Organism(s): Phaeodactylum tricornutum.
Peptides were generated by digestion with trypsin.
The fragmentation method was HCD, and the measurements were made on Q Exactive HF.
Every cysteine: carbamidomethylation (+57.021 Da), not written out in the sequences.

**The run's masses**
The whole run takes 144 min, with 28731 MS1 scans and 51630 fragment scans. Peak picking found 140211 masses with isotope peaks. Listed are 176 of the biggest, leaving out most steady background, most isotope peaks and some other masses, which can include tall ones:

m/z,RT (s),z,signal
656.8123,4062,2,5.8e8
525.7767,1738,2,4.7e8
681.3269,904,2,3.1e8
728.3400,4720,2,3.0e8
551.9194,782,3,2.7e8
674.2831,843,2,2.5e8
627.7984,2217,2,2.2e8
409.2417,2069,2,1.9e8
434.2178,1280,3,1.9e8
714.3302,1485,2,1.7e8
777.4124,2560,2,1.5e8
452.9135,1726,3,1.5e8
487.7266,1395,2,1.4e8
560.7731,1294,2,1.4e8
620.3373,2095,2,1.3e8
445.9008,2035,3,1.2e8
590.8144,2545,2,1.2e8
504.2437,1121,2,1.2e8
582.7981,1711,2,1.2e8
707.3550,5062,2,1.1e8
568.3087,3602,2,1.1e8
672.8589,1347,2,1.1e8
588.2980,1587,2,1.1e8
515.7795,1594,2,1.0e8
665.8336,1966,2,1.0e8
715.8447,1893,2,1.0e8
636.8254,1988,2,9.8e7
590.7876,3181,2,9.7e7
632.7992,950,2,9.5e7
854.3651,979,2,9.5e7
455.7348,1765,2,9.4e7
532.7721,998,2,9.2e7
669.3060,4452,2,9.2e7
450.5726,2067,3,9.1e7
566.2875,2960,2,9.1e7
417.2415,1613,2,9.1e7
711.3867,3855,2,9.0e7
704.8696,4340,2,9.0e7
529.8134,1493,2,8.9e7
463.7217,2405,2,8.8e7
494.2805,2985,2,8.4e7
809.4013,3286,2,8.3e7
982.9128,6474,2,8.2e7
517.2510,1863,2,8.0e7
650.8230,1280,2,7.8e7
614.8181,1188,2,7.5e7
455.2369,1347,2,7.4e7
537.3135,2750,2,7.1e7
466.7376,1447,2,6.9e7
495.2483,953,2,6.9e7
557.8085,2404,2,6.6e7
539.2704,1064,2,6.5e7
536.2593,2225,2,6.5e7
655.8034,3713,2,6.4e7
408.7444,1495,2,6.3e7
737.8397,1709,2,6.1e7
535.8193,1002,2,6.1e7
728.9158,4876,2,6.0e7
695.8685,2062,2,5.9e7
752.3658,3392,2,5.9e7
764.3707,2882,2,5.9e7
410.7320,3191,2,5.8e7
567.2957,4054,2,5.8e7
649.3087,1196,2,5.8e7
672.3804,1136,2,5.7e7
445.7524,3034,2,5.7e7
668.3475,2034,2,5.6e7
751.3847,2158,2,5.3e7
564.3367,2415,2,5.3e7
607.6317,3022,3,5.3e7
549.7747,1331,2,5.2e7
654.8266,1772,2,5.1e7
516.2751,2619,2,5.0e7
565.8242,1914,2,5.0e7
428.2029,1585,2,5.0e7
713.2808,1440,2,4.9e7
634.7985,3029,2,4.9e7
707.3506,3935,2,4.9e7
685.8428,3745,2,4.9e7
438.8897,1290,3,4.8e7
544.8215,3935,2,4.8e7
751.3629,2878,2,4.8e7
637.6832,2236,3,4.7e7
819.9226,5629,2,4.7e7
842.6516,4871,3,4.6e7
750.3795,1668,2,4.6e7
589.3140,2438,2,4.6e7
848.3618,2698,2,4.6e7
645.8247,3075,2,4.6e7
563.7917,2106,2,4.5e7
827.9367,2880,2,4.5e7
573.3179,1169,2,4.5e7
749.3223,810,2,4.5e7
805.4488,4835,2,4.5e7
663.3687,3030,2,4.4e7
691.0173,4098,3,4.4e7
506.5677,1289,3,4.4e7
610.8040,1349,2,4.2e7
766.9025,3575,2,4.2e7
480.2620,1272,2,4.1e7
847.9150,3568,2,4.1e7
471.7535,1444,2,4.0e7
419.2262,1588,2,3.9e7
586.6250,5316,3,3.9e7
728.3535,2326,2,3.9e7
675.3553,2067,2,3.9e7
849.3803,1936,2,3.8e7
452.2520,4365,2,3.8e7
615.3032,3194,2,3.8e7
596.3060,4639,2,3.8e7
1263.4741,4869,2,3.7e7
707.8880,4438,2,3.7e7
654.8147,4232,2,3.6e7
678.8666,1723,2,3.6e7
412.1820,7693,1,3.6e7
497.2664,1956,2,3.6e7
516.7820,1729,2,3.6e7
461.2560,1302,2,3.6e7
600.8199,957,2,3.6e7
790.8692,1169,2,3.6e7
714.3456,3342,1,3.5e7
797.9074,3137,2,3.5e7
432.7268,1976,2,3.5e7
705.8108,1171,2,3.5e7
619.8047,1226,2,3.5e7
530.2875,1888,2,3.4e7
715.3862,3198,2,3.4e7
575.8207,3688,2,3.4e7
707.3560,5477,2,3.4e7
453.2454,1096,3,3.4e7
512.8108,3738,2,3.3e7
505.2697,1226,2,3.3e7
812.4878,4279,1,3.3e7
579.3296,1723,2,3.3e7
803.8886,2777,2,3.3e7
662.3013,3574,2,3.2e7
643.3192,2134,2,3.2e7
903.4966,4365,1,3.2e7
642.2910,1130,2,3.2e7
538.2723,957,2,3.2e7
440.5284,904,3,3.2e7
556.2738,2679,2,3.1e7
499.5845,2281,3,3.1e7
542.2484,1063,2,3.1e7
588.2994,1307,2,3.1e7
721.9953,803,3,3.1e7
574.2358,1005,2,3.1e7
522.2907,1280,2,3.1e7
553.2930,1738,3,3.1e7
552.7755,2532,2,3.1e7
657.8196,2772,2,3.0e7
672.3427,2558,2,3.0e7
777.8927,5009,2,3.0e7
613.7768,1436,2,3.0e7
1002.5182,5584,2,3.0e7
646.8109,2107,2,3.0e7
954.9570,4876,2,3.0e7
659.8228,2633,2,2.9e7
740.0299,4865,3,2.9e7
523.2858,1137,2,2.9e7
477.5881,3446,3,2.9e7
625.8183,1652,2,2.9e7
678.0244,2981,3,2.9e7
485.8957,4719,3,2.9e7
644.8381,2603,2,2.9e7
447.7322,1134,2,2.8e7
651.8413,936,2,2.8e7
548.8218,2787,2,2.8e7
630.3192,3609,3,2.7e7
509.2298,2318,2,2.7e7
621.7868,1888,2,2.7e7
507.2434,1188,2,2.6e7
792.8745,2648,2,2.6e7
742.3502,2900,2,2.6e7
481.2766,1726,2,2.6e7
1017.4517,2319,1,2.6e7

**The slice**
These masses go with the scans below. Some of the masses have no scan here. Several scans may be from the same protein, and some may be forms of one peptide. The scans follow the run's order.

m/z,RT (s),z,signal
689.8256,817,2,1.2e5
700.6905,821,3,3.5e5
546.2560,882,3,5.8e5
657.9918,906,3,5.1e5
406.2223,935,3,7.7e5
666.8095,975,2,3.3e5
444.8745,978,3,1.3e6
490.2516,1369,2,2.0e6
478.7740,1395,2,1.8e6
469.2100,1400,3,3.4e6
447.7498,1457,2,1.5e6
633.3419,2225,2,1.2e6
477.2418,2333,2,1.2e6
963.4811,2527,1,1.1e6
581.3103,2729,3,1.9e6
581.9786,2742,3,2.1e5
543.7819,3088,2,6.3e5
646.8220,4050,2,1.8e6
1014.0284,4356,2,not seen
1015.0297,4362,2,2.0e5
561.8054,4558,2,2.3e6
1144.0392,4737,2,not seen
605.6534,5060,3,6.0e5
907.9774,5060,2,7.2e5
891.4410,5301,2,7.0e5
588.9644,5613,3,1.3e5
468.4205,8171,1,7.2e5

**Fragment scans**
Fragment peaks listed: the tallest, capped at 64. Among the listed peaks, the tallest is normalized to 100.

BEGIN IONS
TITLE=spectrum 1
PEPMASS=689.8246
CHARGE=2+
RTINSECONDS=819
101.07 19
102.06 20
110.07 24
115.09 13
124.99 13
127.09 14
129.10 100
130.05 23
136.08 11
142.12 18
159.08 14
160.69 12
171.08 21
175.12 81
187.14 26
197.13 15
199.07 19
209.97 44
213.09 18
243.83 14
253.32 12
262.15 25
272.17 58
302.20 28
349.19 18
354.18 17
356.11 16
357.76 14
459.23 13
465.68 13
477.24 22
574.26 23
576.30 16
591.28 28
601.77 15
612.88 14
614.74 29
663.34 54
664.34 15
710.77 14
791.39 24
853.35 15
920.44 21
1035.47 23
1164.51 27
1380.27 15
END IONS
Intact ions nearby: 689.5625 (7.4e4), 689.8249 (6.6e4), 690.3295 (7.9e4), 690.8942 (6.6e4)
Likeliest peptide: LTEDEQSQVSSR
Match confidence: 99%
Explained peaks:
y1 175.12
y6 663.34
y10 1164.51
a2 187.14
y2 262.15
y7 791.39
y9 1035.47
y8 920.44
imm E 102.06
imm Q 101.07
y3 349.19
y5 576.30
b2-18 197.13

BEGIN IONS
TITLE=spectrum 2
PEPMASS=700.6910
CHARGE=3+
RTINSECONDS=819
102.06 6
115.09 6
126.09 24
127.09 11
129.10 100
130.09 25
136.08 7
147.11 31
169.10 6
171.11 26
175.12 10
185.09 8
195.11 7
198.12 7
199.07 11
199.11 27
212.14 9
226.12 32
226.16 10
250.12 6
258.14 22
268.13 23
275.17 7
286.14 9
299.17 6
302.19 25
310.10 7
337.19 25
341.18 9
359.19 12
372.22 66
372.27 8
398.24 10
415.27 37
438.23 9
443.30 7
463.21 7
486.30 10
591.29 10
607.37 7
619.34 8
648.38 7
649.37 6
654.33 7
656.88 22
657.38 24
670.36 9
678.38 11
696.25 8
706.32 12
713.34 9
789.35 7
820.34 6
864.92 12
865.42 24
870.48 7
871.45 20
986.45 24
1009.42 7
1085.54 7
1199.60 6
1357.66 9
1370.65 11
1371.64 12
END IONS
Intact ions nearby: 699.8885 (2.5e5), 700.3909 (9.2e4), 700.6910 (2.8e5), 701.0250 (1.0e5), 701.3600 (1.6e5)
Likeliest peptide: KTEPSTVSATSAARPEDPQK
Match confidence: 90%
Explained peaks:
y1-18 129.10
y3 372.22
y1 147.11
y1-17 130.09
b17^2+ isotope 865.42
internal-PST-18 268.13
y2-17 258.14
y17^2+ 871.45
b17^2+ 864.92
b3 359.19
b2-18 212.14
internal-PST 286.14
b3-18 341.18
b4-18 438.23
y6 713.34
y13 1357.66
y2 275.17
y11 1199.60
imm E 102.06

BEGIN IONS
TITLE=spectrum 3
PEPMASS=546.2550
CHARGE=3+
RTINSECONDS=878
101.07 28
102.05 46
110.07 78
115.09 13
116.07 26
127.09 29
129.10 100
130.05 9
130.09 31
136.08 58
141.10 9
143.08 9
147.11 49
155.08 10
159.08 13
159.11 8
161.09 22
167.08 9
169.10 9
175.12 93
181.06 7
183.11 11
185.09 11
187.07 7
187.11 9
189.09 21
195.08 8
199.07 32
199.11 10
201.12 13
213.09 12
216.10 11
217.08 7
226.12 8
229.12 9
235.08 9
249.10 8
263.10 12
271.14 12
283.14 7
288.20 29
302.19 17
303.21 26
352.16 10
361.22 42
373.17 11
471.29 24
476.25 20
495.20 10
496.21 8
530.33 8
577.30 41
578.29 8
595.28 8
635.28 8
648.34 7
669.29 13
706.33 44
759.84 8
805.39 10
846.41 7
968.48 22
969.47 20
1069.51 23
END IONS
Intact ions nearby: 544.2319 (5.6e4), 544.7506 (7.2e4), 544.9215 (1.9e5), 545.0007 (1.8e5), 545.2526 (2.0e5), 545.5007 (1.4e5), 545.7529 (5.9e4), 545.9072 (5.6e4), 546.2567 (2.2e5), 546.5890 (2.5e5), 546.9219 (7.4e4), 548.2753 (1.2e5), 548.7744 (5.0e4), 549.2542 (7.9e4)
Likeliest peptide: TSQNHTYVETDSVR
Match confidence: 99%
Explained peaks:
y1 175.12
imm H 110.07
imm Y 136.08
imm E 102.05
y6 706.33
y3 361.22
y5 577.30
imm Q 101.07
y9 1069.51
a2 161.09
y8 968.48
b2 189.09
y4 476.25
b6 669.29
y13-17^2+ 759.84
y10-17^2+ 595.28

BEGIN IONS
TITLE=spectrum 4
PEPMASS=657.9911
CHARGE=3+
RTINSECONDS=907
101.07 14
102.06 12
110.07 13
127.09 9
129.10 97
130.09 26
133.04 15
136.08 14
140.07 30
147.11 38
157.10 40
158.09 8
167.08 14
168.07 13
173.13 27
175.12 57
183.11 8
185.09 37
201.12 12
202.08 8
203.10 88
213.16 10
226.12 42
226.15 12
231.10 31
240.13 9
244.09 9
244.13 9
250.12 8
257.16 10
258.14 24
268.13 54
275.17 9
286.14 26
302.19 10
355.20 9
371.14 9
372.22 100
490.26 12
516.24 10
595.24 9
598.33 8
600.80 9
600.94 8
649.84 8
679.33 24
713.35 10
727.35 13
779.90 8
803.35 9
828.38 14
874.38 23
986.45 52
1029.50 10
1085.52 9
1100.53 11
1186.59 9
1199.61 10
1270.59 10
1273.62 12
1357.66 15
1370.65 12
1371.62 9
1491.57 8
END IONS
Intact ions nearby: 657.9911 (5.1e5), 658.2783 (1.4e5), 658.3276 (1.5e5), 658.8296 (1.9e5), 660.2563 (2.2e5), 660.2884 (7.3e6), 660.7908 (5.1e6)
Relative to scan 2, this peptide measures about 128.10 Da lighter. The peaks in common include scan 2's y1, y2, y3, y6, y11 and y13. Shifted by that mass: that scan's b3 to 231.10 (b2 here).
Likeliest peptide: TEPSTVSATSAARPEDPQK
Match confidence: 90%
Explained peaks:
y3 372.22
y1-18 129.10
a2 203.10
internal-PST-18 268.13
y1 147.11
b2 231.10
internal-PST 286.14
y1-17 130.09
y2-17 258.14
y13^2+ 679.33
y13 1357.66
imm Q 101.07
imm E 102.06
y2-18 257.16
y11 1199.61
y6 713.35
b12-18 1085.52
y4^2+ 244.13
y3-17 355.20
y2 275.17

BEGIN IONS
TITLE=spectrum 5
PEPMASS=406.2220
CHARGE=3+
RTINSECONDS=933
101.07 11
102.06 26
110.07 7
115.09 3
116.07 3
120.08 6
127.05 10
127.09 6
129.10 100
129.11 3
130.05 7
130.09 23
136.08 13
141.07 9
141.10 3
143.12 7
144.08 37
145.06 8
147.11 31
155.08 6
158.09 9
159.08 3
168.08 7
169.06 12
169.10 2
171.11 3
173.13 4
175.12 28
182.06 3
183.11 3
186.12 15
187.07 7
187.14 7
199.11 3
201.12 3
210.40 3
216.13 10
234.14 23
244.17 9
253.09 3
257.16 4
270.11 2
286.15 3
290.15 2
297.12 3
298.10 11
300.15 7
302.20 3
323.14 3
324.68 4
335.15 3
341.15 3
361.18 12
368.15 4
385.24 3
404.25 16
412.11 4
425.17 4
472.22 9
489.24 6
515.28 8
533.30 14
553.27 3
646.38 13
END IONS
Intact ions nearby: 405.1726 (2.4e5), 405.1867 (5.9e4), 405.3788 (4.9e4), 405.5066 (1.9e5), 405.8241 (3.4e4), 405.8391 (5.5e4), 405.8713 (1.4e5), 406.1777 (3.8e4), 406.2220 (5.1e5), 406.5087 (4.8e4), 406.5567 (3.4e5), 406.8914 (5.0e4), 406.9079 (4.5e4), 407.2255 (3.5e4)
Likeliest peptide: QGEAGKLEGISK
Match confidence: 90%
Explained peaks:
y1-18 129.10
y1 147.11
imm E 102.06
y2 234.14
y1-17 130.09
y4 404.25
y5 533.30
y6 646.38
b2-17 169.06
a1 101.07
b3-17 298.10
y2-18 216.13
a2 158.09
y5-18 515.28
b2-18 168.08
internal-LEG 300.15
b5-18 425.17
internal-AGK 257.16
b4-18 368.15
b6-18 553.27
b3-18 297.12
b6^2+ 286.15

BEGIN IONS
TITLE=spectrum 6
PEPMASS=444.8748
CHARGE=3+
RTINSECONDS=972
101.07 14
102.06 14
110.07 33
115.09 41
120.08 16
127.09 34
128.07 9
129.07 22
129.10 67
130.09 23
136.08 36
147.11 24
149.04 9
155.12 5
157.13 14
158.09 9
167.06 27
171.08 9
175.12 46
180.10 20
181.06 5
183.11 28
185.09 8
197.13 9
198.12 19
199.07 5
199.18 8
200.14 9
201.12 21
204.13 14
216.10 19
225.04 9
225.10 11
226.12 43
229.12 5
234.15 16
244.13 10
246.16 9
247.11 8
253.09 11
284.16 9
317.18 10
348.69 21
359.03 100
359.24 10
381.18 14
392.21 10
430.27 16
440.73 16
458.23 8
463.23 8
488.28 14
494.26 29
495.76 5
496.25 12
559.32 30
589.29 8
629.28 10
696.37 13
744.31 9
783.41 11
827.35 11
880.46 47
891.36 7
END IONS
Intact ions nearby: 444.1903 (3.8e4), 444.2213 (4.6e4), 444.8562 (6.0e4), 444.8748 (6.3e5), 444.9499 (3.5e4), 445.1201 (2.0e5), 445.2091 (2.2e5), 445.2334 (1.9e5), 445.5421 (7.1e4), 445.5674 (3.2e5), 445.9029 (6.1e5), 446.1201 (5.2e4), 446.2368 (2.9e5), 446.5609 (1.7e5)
Likeliest peptide: TNLLM[Oxidation]DSHEEK
Match confidence: 90%
Explained peaks:
y1-18 129.10
imm H 110.07
y1 147.11
y1-17 130.09
b2 216.10
imm E 102.06
y7-64 827.35
y5 629.28
y6 744.31
b5 589.29
y7 891.36
b2-17 199.07
Likely also present: LDPQPSHAELAR, charge 3, m/z 445.23; its peaks: y1 175.12, b2 229.12, y2 246.16, y3 359.24, y4 488.28, y5 559.32, y6 696.37, y7 783.41, y8 880.46

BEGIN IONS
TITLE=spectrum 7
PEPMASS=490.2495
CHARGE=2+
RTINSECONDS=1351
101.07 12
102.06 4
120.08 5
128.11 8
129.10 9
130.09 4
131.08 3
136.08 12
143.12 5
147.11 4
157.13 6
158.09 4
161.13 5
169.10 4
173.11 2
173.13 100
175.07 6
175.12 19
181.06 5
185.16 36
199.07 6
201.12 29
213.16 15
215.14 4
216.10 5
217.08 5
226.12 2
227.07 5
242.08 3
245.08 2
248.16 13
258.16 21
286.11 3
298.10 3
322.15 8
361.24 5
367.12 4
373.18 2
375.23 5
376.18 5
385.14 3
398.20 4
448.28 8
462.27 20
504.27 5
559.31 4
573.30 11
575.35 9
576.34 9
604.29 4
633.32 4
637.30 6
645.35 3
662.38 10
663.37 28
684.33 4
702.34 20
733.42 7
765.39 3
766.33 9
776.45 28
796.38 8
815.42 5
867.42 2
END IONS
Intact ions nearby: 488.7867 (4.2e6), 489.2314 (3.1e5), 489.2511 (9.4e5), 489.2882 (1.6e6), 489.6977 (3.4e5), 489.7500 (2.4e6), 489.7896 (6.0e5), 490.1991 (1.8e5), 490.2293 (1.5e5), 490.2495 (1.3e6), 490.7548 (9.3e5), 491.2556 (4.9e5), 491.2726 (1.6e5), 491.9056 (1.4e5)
Likeliest peptide: EDASLSSIR with an M+2 precursor
Match confidence: 99%
Explained peaks:
y4 462.27
y1 175.12
y6 662.38
y5 575.35
y7 733.42
y3 375.23
a2 217.08
b2-18 227.07
a1 102.06
y1-17 158.09
y6-17 645.35
b3-18 298.10
b4-18 385.14
b2 245.08

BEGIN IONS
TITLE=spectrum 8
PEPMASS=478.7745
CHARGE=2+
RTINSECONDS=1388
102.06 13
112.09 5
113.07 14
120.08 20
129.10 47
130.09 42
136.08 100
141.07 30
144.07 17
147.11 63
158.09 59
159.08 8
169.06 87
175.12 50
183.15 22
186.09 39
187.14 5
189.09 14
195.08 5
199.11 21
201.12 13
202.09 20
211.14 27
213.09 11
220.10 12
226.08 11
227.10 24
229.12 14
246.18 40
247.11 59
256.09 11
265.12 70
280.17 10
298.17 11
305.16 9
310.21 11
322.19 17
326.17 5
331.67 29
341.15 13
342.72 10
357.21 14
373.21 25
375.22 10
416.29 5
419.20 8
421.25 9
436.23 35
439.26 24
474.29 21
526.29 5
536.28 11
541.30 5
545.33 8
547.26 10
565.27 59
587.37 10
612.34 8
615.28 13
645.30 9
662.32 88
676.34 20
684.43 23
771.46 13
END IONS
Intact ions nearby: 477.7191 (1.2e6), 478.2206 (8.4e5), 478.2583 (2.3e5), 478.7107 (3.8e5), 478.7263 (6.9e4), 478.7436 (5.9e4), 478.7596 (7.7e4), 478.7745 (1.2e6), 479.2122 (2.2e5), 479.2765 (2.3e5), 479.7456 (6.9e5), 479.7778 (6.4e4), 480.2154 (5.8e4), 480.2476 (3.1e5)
Likeliest peptide: NASPIVEVK
Match confidence: 99%
Explained peaks:
b2-17 169.06
y1 147.11
a2 158.09
y1-18 129.10
y1-17 130.09
y2 246.18
b2 186.09
internal-PIVE 439.26
y6 684.43
y4 474.29
y3-18 357.21
imm E 102.06
y7 771.46
internal-SPI 298.17
b3-17 256.09
internal-PIV 310.21
internal-SPI-18 280.17
y3 375.22
y6^2+ 342.72
y5 587.37

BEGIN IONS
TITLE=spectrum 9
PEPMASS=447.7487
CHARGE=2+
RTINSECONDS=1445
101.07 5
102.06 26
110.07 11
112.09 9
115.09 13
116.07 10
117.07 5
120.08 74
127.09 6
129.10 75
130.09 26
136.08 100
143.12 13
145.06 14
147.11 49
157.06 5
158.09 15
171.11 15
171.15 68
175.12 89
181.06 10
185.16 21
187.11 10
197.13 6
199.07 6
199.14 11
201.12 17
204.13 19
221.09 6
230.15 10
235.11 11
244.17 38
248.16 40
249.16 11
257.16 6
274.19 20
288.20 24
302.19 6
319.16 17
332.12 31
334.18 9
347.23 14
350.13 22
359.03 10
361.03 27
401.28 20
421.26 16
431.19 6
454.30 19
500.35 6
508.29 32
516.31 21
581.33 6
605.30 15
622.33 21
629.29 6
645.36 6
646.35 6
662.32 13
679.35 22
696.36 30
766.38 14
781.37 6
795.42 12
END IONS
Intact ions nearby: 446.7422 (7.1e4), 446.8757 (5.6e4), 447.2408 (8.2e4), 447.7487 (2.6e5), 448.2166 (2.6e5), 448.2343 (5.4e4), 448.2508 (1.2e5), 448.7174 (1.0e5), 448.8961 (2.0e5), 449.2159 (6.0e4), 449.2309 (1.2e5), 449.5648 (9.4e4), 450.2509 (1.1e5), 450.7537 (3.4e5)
Likeliest peptide: VVDSFVTK
Match confidence: 99%
Explained peaks:
y1-18 129.10
imm F 120.08
a2 171.15
y1 147.11
y2 248.16
internal-DSF-18 332.12
y6 696.36
y1-17 130.09
internal-DSF 350.13
y3 347.23
y7 795.42
b2 199.14
y2-18 230.15
internal-SFV 334.18
y5 581.33

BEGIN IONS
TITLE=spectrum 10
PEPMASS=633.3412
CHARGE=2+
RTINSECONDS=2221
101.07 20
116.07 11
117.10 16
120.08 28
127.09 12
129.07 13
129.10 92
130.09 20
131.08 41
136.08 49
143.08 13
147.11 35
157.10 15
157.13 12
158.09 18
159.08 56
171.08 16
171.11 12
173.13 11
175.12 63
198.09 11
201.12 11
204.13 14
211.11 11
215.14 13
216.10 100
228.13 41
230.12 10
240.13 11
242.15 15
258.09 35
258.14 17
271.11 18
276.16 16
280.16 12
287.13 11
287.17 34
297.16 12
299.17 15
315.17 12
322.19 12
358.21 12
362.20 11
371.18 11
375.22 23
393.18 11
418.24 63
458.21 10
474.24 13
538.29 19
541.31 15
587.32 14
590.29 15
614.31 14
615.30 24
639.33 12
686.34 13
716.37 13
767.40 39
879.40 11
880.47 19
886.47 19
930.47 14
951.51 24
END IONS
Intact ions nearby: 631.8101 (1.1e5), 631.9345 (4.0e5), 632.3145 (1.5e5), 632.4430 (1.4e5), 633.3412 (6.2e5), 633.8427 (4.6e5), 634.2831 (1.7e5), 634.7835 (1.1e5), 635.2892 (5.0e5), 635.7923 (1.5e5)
Likeliest peptide: SAGVALGATYVEK
Match confidence: 99%
Explained peaks:
b3 216.10
y1-18 129.10
b2 159.08
imm Y 136.08
a2 131.08
internal-AGV 228.13
y7 767.40
y1 147.11
a4 287.17
y9 951.51
y3 375.22
y1-17 130.09
y8 880.47
y4 538.29
y2-18 258.14
y2 276.16
internal-ALG 242.15
internal-AGVA 299.17
b4-18 297.16
b4 315.17
y5 639.33
internal-GATY 393.18
b3-18 198.09
internal-GAT 230.12

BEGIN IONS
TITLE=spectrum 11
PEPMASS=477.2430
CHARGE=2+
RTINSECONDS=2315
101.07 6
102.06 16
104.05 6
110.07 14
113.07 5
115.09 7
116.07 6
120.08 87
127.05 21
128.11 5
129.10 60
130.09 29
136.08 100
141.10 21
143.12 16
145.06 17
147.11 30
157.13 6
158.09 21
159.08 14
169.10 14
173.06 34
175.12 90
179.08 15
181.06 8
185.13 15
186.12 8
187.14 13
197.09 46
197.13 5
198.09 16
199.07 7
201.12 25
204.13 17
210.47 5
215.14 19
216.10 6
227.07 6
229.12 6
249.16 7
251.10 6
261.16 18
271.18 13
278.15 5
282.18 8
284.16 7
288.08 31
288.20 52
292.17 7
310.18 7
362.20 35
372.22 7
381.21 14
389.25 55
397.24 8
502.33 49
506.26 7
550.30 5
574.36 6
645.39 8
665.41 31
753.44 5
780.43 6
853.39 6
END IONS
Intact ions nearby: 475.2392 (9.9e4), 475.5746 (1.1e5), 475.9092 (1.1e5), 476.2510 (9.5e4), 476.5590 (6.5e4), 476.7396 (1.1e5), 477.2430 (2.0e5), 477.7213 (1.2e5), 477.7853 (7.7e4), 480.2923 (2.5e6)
Likeliest peptide: DGDYITLR with an M+1 precursor
Match confidence: 99%
Explained peaks:
imm Y 136.08
y1 175.12
y3 389.25
y2 288.20
y4 502.33
b2 173.06
b3 288.08
y1-17 158.09
internal-IT 215.14
a2 145.06
y2-17 271.18
internal-IT-28 187.14
y3-17 372.22
y6 780.43
internal-IT-18 197.13

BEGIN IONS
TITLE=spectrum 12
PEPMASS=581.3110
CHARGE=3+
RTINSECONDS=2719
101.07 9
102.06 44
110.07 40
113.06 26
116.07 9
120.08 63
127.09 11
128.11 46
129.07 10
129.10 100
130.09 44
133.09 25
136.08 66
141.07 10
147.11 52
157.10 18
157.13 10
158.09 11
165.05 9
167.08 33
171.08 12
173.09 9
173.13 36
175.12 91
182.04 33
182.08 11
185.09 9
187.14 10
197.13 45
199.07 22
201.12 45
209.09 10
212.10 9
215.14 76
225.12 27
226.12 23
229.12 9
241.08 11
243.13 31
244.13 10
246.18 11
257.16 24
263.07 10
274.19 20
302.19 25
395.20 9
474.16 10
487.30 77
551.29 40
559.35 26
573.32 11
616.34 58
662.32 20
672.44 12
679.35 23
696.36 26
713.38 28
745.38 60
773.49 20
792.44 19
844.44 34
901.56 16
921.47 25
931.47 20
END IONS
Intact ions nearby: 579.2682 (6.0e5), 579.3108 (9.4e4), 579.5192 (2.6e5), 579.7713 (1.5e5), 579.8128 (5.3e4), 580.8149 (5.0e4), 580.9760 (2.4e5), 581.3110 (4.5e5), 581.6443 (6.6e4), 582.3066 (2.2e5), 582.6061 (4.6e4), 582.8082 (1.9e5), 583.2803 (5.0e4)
Likeliest peptide: DKLELNPSVEEGGVVR with an M+1 precursor
Match confidence: 98%
Explained peaks:
y1 175.12
y5 487.30
y7 745.38
y6 616.34
imm E 102.06
y8 844.44
b6 713.38
b6-17 696.36
y2-17 257.16
b2-18 226.12
y2 274.19
y9 931.47
b7-18 792.44
y1-17 158.09
b2 244.13

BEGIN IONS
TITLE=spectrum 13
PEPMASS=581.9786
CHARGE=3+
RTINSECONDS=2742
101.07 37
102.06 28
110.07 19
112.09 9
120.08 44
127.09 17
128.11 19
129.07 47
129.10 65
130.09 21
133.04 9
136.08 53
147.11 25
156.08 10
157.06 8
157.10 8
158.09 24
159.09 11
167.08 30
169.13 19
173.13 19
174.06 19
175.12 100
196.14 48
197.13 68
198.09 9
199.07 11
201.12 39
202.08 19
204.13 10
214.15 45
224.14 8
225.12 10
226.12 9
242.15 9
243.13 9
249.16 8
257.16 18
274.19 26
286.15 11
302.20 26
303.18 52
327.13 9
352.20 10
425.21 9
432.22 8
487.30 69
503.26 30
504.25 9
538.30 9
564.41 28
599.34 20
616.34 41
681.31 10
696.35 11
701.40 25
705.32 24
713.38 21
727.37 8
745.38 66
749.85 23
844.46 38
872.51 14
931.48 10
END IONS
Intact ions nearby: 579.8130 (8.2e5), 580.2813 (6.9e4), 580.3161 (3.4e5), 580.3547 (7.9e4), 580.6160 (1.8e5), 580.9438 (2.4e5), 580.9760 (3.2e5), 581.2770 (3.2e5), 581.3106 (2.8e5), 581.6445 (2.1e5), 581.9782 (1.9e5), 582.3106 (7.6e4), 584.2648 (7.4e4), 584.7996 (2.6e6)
Likeliest peptide: DKLELNPSVEEGGVVR with an M+3 precursor
Match confidence: 98%
Explained peaks:
y1 175.12
y5 487.30
y7 745.38
y6 616.34
y8 844.46
imm E 102.06
y2 274.19
y1-17 158.09
b6 713.38
b5 599.34
y2-17 257.16
b6-17 696.35
y9 931.48
b2-18 226.12
imm R-17 112.09
y7-18 727.37

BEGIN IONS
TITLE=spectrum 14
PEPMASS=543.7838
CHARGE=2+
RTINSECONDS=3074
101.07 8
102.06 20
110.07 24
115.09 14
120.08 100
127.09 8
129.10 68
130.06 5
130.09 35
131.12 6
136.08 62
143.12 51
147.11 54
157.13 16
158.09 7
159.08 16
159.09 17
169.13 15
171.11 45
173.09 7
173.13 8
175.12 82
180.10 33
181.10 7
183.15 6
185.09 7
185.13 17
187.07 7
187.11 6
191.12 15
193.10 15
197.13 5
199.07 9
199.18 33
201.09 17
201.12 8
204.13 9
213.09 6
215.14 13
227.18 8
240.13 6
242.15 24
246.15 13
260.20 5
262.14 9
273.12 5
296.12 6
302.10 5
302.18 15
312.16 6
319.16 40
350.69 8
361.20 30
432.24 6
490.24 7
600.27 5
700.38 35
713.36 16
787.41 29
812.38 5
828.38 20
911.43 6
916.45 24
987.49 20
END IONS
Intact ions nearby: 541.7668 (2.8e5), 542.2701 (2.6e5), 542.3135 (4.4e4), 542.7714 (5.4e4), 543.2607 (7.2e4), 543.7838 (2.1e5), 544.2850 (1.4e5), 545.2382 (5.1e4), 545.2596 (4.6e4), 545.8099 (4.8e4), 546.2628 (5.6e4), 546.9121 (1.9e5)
Likeliest peptide: VAESPLEWR
Match confidence: 99%
Explained peaks:
y1 175.12
a2 143.12
b2 171.11
y5 700.38
y2 361.20
y6 787.41
y7 916.45
y8 987.49
imm E 102.06
imm W 159.09
y5^2+ 350.69
y3 490.24
y1-17 158.09

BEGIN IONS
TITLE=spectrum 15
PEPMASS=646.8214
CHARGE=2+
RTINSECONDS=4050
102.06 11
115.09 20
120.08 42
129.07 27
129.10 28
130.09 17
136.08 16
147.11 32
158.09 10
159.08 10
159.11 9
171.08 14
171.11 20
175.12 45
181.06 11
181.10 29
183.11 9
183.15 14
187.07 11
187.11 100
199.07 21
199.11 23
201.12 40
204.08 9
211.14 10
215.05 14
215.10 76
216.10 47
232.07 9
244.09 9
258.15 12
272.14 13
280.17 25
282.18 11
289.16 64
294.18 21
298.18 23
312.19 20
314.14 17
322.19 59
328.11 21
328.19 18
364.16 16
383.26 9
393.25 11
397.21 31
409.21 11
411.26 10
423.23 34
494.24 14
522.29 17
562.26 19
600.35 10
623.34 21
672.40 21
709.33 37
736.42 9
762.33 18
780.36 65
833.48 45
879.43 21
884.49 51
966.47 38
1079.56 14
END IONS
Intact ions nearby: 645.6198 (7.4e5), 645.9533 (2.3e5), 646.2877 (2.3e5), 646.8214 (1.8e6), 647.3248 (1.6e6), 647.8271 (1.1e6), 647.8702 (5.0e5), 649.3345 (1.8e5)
Likeliest peptide: TNEDPLTVFEK
Match confidence: 99%
Explained peaks:
b2 216.10
y7 833.48
imm F 120.08
y3 423.23
y1 147.11
y1-18 129.10
b2-17 199.07
y5 623.34
internal-PLT-18 294.18
b3-17 328.11
internal-PLT 312.19
y4 522.29
y1-17 130.09
y2-18 258.15
imm E 102.06
internal-PLTV 411.26
y6 736.42

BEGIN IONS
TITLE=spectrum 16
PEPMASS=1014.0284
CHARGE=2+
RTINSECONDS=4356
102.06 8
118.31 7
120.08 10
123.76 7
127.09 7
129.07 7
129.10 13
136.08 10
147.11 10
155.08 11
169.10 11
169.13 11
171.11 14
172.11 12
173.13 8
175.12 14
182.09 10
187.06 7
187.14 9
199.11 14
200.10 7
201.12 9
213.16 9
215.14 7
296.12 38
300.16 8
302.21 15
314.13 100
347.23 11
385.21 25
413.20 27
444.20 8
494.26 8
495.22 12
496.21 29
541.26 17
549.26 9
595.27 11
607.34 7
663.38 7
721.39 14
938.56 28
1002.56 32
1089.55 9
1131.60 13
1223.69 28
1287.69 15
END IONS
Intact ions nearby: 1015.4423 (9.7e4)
Likeliest peptide: QAPTDVQGVEPAINLM[Oxidation]SLK
Match confidence: 99%
Explained peaks:
internal-PTD 314.13
internal-PTD-18 296.12
y9 1002.56
b5-17 496.21
y12-64 1223.69
y9-64 938.56
internal-PTDV 413.20
internal-PTDVQ 541.26
y12 1287.69
y6 721.39
y1-18 129.10
y10 1131.60
a2 172.11
b5-18 495.22
y3 347.23
b6-17 595.27
b2-18 182.09
y1 147.11
y4 494.26
imm E 102.06
y5 607.34
b2 200.10

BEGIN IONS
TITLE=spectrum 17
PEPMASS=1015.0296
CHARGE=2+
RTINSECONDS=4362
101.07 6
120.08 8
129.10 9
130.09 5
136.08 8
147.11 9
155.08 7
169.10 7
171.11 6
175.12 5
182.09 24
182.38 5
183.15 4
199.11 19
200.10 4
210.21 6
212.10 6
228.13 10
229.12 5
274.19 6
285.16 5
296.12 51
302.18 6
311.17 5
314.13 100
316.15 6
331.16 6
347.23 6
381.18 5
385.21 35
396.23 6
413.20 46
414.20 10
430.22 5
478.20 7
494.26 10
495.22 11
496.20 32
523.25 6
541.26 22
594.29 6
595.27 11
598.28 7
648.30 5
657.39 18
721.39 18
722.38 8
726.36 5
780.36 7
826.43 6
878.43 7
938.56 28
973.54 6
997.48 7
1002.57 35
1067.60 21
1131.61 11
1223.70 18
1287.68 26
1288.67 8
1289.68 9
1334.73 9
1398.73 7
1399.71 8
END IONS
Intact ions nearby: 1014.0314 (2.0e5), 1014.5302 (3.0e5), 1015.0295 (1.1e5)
Likeliest peptide: QAPTDVQGVEPAINLM[Oxidation]SLK with an M+2 precursor
Match confidence: 90%
Explained peaks:
internal-PTD 314.13
internal-PTD-18 296.12
internal-PTDV 413.20
y9 1002.57
b5-17 496.20
y9-64 938.56
y12 1287.68
b2-18 182.09
internal-PTDVQ 541.26
y10-64 1067.60
y6-64 657.39
y12-64 1223.70
y6 721.39
b6-17 595.27
y10 1131.61
b5-18 495.22
y4 494.26
y1 147.11
y1-18 129.10
b13-18 isotope 1289.68
b13-18 1288.67
y13-17 1398.73
internal-PTDVQG 598.28
b9-18 878.43
b8-17 780.36
y3 347.23
a1 101.07
b6-18 594.29
b4-17 381.18
internal-VQG 285.16
y1-17 130.09
b2 200.10

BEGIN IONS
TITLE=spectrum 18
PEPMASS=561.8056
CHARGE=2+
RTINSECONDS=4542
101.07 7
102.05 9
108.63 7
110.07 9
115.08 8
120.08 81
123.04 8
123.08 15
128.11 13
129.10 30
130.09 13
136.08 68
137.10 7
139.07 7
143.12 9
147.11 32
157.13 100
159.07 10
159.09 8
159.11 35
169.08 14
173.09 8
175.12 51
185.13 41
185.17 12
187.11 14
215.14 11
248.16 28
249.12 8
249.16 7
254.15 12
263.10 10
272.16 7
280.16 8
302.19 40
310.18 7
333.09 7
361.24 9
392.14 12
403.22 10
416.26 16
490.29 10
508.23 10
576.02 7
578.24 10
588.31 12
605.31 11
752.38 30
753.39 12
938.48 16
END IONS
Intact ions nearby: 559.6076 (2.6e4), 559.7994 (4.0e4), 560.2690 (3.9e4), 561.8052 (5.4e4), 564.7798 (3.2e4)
Likeliest peptide: ALSVFDELTK
Match confidence: 99%
Explained peaks:
a2 157.13
imm F 120.08
b2 185.13
internal-SV-28 159.11
y1 147.11
y1-18 129.10
y6 752.38
y2 248.16
y8 938.48
internal-SV 187.11
y1-17 130.09
b3-18 254.15
internal-FDE 392.14
internal-LT 215.14
y5 605.31
internal-FD 263.10
y4 490.29
imm E 102.05
y3 361.24
b3 272.16

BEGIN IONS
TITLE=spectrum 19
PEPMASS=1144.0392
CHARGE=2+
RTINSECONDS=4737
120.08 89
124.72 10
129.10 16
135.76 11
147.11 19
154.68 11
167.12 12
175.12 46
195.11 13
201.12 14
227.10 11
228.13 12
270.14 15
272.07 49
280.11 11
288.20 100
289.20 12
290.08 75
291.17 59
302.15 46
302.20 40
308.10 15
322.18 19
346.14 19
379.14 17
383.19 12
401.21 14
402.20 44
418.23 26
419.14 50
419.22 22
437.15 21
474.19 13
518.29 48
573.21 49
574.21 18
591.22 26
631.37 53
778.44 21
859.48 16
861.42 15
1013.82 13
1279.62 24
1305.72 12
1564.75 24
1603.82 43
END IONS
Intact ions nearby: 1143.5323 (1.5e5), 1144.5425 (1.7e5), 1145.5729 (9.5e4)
Likeliest peptide: ECFATIGEVSNNDAFLVQSGK with an M+1 precursor
Match confidence: 99%
Explained peaks:
imm F 120.08
b2 290.08
y3 291.17
y6 631.37
b3-18 419.14
b2-18 272.07
y5 518.29
y4-17 402.20
b5-18 591.22
y15 1564.75
y12 1279.62
y4 419.22
b3 437.15
y7 778.44
y1 147.11
internal-CFA 379.14
y1-18 129.10
internal-CF 308.10
y4-18 401.21
internal-VQ 228.13

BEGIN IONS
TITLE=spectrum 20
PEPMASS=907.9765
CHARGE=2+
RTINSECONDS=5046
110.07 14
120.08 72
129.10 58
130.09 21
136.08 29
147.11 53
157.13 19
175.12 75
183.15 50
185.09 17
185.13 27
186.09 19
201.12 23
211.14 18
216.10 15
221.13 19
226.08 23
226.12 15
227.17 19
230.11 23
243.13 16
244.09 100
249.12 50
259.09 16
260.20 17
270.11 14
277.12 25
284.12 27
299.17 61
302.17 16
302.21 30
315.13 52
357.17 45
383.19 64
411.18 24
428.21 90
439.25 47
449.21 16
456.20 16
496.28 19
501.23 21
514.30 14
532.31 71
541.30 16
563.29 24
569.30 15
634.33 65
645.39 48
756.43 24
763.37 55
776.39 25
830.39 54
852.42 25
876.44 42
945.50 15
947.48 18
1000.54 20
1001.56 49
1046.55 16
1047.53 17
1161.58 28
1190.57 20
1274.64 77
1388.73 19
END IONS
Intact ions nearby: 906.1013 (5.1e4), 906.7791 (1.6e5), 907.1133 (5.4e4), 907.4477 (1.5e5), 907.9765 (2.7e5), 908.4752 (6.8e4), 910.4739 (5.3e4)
Likeliest peptide: LANEIIDTANDIGNTIK
Match confidence: 99%
Explained peaks:
b4 428.21
y12 1274.64
y5 532.31
b3 299.17
y1-18 129.10
y1 147.11
internal-ANE 315.13
y6 645.39
internal-NEI 357.17
y11 1161.58
b2 185.13
b4-17 411.18
y1-17 130.09
a2 157.13
y2 260.20
y10 1046.55
b5 541.30
y9 945.50
y5-18 514.30

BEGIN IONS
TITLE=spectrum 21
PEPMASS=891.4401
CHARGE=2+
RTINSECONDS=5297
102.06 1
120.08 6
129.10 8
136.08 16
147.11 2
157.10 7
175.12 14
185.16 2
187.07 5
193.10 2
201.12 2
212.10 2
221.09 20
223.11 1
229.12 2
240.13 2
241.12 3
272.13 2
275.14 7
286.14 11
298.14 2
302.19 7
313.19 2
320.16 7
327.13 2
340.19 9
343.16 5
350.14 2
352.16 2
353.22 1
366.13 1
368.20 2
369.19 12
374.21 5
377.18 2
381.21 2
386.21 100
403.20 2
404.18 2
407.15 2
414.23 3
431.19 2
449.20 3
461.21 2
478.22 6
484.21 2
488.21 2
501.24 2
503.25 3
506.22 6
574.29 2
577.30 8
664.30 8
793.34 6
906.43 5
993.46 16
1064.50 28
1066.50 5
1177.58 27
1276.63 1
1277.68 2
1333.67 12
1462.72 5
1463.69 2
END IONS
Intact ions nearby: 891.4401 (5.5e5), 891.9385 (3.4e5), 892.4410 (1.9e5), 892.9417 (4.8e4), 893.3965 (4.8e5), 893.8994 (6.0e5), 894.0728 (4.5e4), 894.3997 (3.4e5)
Likeliest peptide: YGVEGVIASIEYDPNR
Match confidence: 99%
Explained peaks:
y3 386.21
y9 1064.50
y10 1177.58
b2 221.09
imm Y 136.08
y8 993.46
y1 175.12
y12 1333.67
y3-17 369.19
internal-GVE 286.14
internal-GV-28 129.10
y5 664.30
internal-GV 157.10
b3 320.16
y6 793.34
a5 478.22
b5 506.22
y7 906.43
internal-EG 187.07
y13 1462.72
internal-GVEG 343.16
b4 449.20
y3-18 368.20
b5-18 488.21
internal-SI 201.12
b4-18 431.19
internal-PN 212.10
a2 193.10
internal-DPN 327.13
y2-17 272.13
y4-17 484.21
y4 501.24
internal-VE 229.12
imm E 102.06

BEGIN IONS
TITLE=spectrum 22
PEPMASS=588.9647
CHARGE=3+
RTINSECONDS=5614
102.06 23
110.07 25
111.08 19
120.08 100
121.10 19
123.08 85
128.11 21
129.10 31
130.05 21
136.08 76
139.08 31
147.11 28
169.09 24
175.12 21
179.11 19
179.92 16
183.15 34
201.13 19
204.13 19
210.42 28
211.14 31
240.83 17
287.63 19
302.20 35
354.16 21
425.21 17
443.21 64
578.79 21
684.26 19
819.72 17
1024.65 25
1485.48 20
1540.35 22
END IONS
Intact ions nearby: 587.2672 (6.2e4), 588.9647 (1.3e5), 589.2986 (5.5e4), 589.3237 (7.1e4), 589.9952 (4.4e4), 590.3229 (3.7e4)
Likeliest peptide: unidentified

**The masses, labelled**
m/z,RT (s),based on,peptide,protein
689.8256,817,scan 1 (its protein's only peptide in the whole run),LTEDEQSQVSSR,RING-type E3 ubiquitin transferase (A0A8J9TGS6) (rests on one peptide)
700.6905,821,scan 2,KTEPSTVSATSAARPEDPQK,Uncharacterized protein (A0A8J9T352)
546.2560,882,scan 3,TSQNHTYVETDSVR,Coatomer subunit delta (A0A8J9X741)
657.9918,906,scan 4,TEPSTVSATSAARPEDPQK,Uncharacterized protein (A0A8J9T352)
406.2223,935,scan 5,QGEAGKLEGISK,Ribosome recycling factor domain-containing protein (B7GDB8)
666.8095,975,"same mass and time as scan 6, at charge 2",TNLLM[Oxidation]DSHEEK,Coatomer subunit delta (A0A8J9X741)
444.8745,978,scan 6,TNLLM[Oxidation]DSHEEK,Coatomer subunit delta (A0A8J9X741)
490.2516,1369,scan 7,EDASLSSIR with an M+2 precursor,Coatomer subunit delta (A0A8J9X741)
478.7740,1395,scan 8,NASPIVEVK,rps7
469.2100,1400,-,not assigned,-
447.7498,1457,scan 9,VVDSFVTK,Ribosome recycling factor domain-containing protein (B7GDB8)
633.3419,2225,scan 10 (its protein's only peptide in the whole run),SAGVALGATYVEK,Glutathione transferase (A0A8J9SZB9) (rests on one peptide)
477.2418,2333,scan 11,DGDYITLR with an M+1 precursor,rpl2
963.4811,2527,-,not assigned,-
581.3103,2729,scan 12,DKLELNPSVEEGGVVR with an M+1 precursor,Ribosome recycling factor domain-containing protein (B7GDB8)
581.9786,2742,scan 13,DKLELNPSVEEGGVVR with an M+3 precursor,Ribosome recycling factor domain-containing protein (B7GDB8)
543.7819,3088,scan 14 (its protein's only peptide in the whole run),VAESPLEWR,Uncharacterized protein (A0A8J9WY88) (rests on one peptide)
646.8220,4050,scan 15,TNEDPLTVFEK,rps7
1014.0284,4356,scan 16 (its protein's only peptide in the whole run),QAPTDVQGVEPAINLM[Oxidation]SLK,Uncharacterized protein (B5Y5F3) (rests on one peptide)
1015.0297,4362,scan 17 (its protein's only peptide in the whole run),QAPTDVQGVEPAINLM[Oxidation]SLK with an M+2 precursor,Uncharacterized protein (B5Y5F3) (rests on one peptide)
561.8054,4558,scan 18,ALSVFDELTK,rpl2
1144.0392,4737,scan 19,ECFATIGEVSNNDAFLVQSGK with an M+1 precursor,rpl2
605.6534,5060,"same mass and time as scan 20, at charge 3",LANEIIDTANDIGNTIK,rps7
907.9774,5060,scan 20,LANEIIDTANDIGNTIK,rps7
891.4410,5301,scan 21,YGVEGVIASIEYDPNR,rpl2
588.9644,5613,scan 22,not assigned,-
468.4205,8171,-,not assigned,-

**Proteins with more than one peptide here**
- Scans 2 and 4: 2 peptides of Uncharacterized protein (PTTT1_LOCUS15934, A0A8J9T352). These scans cover residues 8-27 of its 42 residues.
- Scans 3, 6 and 7: 3 peptides of Coatomer subunit delta (PTTT1_LOCUS35330, A0A8J9X741). These scans cover residues 42-55 and 125-144 of its 186 residues.
- Scans 5, 9, 12 and 13: 3 peptides of Ribosome recycling factor domain-containing protein (PHATRDRAFT_50212, B7GDB8). These scans cover residues 143-150, 211-226 and 268-279 of its 314 residues.
- Scans 8, 15 and 20: 3 peptides of Small ribosomal subunit protein uS7c (rps7, A0T0K5). These scans cover residues 54-64, 68-76 and 120-136 of its 156 residues.
- Scans 11, 18, 19 and 21: 4 peptides of Large ribosomal subunit protein uL2c (rpl2, A0T0I1). These scans cover residues 17-26, 72-87, 168-175 and 187-207 of its 275 residues.